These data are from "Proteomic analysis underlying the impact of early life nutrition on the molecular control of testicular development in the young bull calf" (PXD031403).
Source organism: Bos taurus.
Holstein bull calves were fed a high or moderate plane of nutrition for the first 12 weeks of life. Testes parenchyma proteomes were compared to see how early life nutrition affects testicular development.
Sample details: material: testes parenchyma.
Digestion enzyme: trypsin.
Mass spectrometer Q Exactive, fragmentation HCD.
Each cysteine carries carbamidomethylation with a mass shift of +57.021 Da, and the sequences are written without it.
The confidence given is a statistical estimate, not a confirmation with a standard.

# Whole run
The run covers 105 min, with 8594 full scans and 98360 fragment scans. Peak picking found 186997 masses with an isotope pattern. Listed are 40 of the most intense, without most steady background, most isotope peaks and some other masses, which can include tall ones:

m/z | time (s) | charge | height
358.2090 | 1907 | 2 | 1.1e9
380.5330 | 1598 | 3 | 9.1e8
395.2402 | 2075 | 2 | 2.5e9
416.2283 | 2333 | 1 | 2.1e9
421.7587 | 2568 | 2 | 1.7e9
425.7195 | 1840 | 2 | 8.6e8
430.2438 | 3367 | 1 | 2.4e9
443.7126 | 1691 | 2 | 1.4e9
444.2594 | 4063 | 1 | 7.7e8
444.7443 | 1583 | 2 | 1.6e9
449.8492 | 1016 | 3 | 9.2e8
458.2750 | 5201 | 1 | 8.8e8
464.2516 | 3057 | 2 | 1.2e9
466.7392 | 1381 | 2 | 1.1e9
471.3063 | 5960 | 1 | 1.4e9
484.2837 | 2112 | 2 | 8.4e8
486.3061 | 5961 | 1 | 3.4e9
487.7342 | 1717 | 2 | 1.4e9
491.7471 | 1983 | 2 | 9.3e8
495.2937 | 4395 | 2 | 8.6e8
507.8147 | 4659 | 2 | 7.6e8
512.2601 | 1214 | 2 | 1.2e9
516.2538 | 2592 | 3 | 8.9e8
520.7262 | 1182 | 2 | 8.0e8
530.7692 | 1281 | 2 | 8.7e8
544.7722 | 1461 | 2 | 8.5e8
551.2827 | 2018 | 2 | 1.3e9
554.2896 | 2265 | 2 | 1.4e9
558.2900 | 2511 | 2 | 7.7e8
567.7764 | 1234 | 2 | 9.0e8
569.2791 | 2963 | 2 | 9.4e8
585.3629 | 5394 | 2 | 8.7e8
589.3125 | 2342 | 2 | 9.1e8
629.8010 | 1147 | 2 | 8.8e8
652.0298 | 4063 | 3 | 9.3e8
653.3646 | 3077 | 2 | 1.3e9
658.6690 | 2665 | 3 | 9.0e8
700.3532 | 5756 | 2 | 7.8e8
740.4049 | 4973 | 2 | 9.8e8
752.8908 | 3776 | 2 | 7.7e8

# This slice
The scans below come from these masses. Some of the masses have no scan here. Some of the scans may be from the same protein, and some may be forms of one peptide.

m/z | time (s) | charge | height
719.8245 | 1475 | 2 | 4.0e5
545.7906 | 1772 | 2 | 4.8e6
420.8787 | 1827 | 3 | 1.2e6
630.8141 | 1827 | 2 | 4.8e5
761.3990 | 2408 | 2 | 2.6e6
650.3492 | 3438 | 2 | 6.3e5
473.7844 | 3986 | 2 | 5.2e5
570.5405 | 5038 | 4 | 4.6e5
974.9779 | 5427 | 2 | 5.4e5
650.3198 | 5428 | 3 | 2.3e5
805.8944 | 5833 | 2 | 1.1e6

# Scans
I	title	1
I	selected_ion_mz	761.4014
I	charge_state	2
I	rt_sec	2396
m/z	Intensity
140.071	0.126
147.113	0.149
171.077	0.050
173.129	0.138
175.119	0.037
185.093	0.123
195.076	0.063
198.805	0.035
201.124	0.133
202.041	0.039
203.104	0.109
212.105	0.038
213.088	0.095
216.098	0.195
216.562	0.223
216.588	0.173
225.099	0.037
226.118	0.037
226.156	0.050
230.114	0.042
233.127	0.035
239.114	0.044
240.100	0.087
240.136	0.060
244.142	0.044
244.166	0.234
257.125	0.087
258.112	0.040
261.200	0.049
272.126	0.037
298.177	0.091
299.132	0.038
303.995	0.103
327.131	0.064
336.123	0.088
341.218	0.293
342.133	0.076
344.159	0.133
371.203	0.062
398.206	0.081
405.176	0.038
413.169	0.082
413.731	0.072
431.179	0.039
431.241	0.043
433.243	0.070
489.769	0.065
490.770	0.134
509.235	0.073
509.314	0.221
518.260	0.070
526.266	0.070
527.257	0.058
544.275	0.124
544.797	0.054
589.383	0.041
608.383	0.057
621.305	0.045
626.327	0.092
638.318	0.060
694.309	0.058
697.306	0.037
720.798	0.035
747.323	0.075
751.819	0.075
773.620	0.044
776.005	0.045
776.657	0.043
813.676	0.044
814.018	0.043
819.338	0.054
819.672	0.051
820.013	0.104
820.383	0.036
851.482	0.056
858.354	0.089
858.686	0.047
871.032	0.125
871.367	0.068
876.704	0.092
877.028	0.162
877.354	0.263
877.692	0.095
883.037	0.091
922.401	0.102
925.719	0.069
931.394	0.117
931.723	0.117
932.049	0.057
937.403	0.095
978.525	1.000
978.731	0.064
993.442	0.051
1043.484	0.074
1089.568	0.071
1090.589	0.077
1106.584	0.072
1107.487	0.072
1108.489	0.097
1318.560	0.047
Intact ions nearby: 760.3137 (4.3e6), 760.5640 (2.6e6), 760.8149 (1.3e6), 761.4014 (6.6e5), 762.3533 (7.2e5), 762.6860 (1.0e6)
Sequence: SLSQQPGSEVPAPPK
Estimated probability: 0.99
Peak annotations: 147.113: y1, 173.129: a2, 201.124: b2, 226.156: y2-H2O, 244.166: y2, 341.218: y3, 344.159: internal SQQ, 398.206: b4-H2O, 489.769: y10(2+), 509.314: y5, 526.266: b5-H2O, 544.275: b5, 544.797: y11-H2O(2+), 608.383: y6, 978.525: y10, 1089.568: y11-NH3, 1106.584: y11

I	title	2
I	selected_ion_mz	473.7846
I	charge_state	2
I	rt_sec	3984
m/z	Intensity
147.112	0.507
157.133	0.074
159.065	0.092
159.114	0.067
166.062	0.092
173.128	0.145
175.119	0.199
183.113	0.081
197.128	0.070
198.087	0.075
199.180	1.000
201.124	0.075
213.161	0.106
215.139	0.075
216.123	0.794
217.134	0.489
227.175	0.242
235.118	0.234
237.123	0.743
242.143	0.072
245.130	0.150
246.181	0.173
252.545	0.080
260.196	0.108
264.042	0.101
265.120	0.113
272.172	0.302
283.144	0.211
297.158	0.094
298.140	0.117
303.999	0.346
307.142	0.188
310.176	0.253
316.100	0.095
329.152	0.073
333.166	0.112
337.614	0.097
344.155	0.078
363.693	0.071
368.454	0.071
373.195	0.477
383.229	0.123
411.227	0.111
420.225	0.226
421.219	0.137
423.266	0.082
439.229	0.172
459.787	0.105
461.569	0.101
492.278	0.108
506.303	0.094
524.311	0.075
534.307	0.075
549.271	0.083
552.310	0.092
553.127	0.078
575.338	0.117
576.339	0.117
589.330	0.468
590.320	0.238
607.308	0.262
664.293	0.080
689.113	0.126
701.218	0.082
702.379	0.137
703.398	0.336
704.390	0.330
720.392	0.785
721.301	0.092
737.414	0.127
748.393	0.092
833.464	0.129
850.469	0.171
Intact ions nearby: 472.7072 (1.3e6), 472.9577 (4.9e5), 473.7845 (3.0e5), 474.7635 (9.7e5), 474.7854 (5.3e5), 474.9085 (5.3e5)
Sequence: LILMETVK
Estimated probability: 0.75
Peak annotations: 147.112: y1, 199.180: a2, 227.175: b2, 246.181: y2, 607.308: y5, 702.379: y6-H2O, 720.392: y6
Likely also present: SLHTLFGDELCK (3+), giving 201.124: b2, 307.142: y2, 420.225: y3, 439.229: b4, 549.271: y4, 552.310: b5, 664.293: y5

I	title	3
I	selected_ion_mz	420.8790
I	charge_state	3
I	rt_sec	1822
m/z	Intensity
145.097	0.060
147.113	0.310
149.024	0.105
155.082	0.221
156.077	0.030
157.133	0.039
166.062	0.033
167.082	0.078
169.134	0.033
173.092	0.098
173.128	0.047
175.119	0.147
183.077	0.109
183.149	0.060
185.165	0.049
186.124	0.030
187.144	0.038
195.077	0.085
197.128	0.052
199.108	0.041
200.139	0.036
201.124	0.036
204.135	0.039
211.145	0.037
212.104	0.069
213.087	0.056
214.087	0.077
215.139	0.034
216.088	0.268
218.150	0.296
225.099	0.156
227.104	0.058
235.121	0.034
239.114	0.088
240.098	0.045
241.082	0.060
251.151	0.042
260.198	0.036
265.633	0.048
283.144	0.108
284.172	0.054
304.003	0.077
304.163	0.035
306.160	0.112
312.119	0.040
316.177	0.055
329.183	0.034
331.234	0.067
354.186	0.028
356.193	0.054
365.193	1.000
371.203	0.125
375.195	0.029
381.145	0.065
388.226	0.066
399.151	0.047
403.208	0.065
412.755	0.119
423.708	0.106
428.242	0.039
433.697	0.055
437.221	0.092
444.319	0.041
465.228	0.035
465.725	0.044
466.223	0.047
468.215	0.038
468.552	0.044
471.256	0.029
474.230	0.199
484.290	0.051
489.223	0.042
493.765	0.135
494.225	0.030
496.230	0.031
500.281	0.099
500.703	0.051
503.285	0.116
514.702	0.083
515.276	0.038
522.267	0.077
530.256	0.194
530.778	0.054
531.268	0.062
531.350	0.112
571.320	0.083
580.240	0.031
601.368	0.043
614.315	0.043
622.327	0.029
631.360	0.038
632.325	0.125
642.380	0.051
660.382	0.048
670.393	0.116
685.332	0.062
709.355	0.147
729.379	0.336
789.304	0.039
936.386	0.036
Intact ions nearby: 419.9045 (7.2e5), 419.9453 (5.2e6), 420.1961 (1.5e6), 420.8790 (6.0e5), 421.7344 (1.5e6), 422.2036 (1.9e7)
Sequence: EALTHSFQEAK
Estimated probability: 0.99
Peak annotations: 147.113: y1, 173.092: a2, 183.077: b2-H2O, 200.139: y2-H2O, 201.124: y2-NH3, 218.150: y2, 329.183: y3-H2O, 354.186: y9(3+), 423.708: y7(2+), 465.228: y8-H2O(2+), 465.725: y8-NH3(2+), 466.223: y8-NH3(2+)+i, 474.230: y8(2+), 522.267: y9-NH3(2+), 530.778: y9(2+), 622.327: y5, 709.355: y6

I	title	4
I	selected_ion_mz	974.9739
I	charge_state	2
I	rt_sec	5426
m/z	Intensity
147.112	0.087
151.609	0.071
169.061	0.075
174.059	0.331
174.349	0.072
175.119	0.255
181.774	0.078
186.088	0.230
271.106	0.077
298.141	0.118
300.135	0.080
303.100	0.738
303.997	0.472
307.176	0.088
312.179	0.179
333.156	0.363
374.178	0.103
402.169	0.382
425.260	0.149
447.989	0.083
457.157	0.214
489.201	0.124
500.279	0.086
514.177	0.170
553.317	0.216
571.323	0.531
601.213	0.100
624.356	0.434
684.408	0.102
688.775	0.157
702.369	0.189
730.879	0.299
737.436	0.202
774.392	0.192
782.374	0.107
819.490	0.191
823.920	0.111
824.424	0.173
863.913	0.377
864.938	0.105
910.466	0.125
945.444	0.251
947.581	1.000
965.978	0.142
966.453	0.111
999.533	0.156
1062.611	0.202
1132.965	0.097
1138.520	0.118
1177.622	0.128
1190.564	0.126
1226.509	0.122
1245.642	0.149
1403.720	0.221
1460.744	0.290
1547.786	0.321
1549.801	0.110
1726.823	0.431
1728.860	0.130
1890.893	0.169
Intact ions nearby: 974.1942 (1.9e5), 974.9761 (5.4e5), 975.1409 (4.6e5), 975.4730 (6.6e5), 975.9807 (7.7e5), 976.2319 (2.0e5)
Sequence: [+42.0106]-MEVSGPEDDPLLAQLHR
Estimated probability: 0.99
Peak annotations: 174.059: b1, 175.119: y1, 303.100: b2, 312.179: y2, 374.178: a3, 402.169: b3, 425.260: y3, 457.157: internal PEDD, 489.201: b4, 553.317: y4, 624.356: y5, 702.369: y12(2+), 730.879: y13(2+), 737.436: y6, 774.392: y14(2+), 823.920: y15(2+), 824.424: y15(2+)+i, 947.581: y8, 965.978: precursor-H2O(2+), 966.453: precursor-NH3(2+), 1062.611: y9, 1177.622: y10, 1403.720: y12, 1460.744: y13, 1547.786: y14

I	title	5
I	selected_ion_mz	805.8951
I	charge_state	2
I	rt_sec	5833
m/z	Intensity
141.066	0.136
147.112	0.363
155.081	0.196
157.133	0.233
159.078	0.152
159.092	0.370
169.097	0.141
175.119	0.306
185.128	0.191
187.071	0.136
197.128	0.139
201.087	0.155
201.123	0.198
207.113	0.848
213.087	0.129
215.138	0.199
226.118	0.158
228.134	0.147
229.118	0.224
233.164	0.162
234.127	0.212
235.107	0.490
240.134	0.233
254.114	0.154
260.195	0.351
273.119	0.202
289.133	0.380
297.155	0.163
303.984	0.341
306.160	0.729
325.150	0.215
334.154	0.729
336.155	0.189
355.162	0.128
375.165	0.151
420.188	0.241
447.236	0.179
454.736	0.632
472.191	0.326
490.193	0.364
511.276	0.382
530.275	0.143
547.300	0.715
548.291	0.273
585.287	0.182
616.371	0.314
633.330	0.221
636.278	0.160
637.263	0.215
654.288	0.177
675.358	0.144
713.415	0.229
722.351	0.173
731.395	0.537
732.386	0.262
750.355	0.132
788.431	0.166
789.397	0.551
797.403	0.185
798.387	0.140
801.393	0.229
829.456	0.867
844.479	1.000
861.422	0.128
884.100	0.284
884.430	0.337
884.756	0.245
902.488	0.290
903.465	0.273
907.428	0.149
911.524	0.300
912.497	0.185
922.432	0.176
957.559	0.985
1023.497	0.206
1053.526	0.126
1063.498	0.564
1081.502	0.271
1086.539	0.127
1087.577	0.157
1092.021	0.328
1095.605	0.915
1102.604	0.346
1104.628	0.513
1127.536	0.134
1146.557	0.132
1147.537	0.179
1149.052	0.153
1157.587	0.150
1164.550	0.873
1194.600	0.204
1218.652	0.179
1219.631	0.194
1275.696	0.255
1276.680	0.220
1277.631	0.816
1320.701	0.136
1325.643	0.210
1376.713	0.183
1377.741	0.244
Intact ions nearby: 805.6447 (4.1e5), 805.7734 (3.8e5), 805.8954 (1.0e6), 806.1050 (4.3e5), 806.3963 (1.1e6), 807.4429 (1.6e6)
Sequence: WFITCVQQPEFR
Estimated probability: 0.99
Peak annotations: 159.092: immonium W, 175.119: y1, 306.160: a2, 334.154: b2, 447.236: b3, 530.275: b4-H2O, 548.291: b4, 903.465: y7, 1063.498: b8, 1146.557: y9-H2O, 1147.537: y9-NH3, 1164.550: y9, 1277.631: y10

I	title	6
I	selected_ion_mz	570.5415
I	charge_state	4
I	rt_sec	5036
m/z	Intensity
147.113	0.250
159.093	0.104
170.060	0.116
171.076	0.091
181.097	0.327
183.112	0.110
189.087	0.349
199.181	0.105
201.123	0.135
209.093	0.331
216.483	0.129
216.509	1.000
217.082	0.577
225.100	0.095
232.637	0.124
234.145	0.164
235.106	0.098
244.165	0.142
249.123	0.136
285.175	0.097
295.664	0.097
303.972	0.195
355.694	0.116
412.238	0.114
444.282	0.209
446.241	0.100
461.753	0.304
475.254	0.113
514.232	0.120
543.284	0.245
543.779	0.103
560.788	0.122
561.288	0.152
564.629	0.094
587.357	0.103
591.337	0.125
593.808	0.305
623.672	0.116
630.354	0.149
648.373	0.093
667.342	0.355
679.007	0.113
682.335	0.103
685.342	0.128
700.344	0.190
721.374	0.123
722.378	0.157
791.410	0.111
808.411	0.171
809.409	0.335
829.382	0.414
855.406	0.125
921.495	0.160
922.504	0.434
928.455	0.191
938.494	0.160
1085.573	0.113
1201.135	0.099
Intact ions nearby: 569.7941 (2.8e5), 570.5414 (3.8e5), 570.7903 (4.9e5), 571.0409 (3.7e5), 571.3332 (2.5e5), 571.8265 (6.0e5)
Sequence: EPPAHSVEVFTFDLHEPLSK
Estimated probability: 0.90
Peak annotations: 147.113: y1, 209.093: b2-H2O, 234.145: y2, 355.694: y6(2+), 412.238: y7(2+), 444.282: y4, 475.254: internal VEVF, 543.284: y9(2+), 593.808: y10(2+), 667.342: y11(2+), 700.344: b7-H2O, 829.382: b8-H2O, 928.455: b9-H2O, 938.494: y8, 1085.573: y9

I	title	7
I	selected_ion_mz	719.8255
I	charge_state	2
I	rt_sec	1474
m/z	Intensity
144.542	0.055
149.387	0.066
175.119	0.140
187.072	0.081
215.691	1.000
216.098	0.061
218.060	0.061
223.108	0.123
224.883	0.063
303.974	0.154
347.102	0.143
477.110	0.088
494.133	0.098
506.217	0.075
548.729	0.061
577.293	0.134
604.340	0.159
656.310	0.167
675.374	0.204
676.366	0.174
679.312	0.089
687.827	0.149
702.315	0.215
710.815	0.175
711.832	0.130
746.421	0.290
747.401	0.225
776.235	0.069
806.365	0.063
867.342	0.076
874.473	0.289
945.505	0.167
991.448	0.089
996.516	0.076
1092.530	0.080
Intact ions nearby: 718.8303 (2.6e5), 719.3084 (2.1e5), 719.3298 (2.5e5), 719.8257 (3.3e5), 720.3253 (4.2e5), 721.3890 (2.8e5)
Sequence: CGEM[+15.9949]AQAASAAVTR
Estimated probability: 0.99
Peak annotations: 175.119: y1, 218.060: b2, 347.102: b3, 494.133: b4, 604.340: y6, 675.374: y7, 687.827: precursor-CH4SO(2+), 710.815: precursor-H2O(2+), 746.421: y8, 874.473: y9, 945.505: y10, 1092.530: y11

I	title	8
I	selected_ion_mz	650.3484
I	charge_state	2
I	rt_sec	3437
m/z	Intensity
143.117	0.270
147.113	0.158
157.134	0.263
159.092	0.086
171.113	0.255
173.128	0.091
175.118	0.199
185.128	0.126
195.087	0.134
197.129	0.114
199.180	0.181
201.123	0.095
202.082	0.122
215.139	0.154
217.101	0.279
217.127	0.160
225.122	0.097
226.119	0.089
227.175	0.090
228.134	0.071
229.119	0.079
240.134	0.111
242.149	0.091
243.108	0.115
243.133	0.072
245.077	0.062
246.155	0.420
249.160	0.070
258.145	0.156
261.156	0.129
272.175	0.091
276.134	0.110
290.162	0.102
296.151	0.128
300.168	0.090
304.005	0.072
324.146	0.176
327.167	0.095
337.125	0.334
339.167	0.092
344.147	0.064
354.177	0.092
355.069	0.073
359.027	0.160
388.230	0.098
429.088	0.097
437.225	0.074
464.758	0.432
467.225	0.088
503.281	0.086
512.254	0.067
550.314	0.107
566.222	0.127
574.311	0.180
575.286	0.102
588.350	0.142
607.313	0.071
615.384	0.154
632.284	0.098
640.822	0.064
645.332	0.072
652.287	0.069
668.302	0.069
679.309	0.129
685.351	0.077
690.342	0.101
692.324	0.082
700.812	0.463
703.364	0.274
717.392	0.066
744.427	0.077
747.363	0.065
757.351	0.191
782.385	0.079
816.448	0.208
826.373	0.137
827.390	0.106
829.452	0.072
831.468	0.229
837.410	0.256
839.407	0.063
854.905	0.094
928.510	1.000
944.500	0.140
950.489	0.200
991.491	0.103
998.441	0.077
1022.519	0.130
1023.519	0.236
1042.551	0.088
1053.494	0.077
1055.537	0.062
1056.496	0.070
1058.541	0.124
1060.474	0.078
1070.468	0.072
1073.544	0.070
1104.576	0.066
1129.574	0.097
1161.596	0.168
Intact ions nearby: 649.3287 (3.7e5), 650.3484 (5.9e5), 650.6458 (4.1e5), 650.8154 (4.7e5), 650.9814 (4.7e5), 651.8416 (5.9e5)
Sequence: GLSNPSEVEVLR
Estimated probability: 0.99
Peak annotations: 143.117: a2, 171.113: b2, 175.118: y1, 240.134: b3-H2O, 258.145: b3, 354.177: b4-H2O, 464.758: y8(2+), 615.384: y5, 744.427: y6, 928.510: y8, 1042.551: y9, 1129.574: y10
Likely also present: AIM[+15.9949]KDPDDHTVCHLLFANQTEK (4+), giving 147.113: y1, 185.128: b2, 575.286: b5, 690.342: y6, 837.410: y7, 950.489: y8

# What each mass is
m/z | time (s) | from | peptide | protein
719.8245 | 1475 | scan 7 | CGEM[+15.9949]AQAASAAVTR | VARS1
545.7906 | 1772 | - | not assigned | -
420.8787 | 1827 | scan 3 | EALTHSFQEAK | CCDC69
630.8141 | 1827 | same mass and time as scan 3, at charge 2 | EALTHSFQEAK | CCDC69
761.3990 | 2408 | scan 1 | SLSQQPGSEVPAPPK | VARS1
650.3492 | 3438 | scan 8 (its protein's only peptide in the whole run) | GLSNPSEVEVLR | RXRB (rests on one peptide)
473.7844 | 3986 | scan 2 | LILMETVK (uncertain) | CCDC69, if the peptide is right
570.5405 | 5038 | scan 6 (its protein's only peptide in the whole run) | EPPAHSVEVFTFDLHEPLSK | TMEM175 (rests on one peptide)
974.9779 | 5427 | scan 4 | [+42.0106]-MEVSGPEDDPLLAQLHR | WRNIP1
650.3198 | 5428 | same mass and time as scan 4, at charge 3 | [+42.0106]-MEVSGPEDDPLLAQLHR | WRNIP1
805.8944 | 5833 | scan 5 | WFITCVQQPEFR | VARS1

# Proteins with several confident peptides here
- Scans 1, 5 and 7: 3 peptides of Valine--tRNA ligase (VARS1, E1BLV6). These scans cover residues 190-201, 215-229 and 683-696 of its 1265 residues.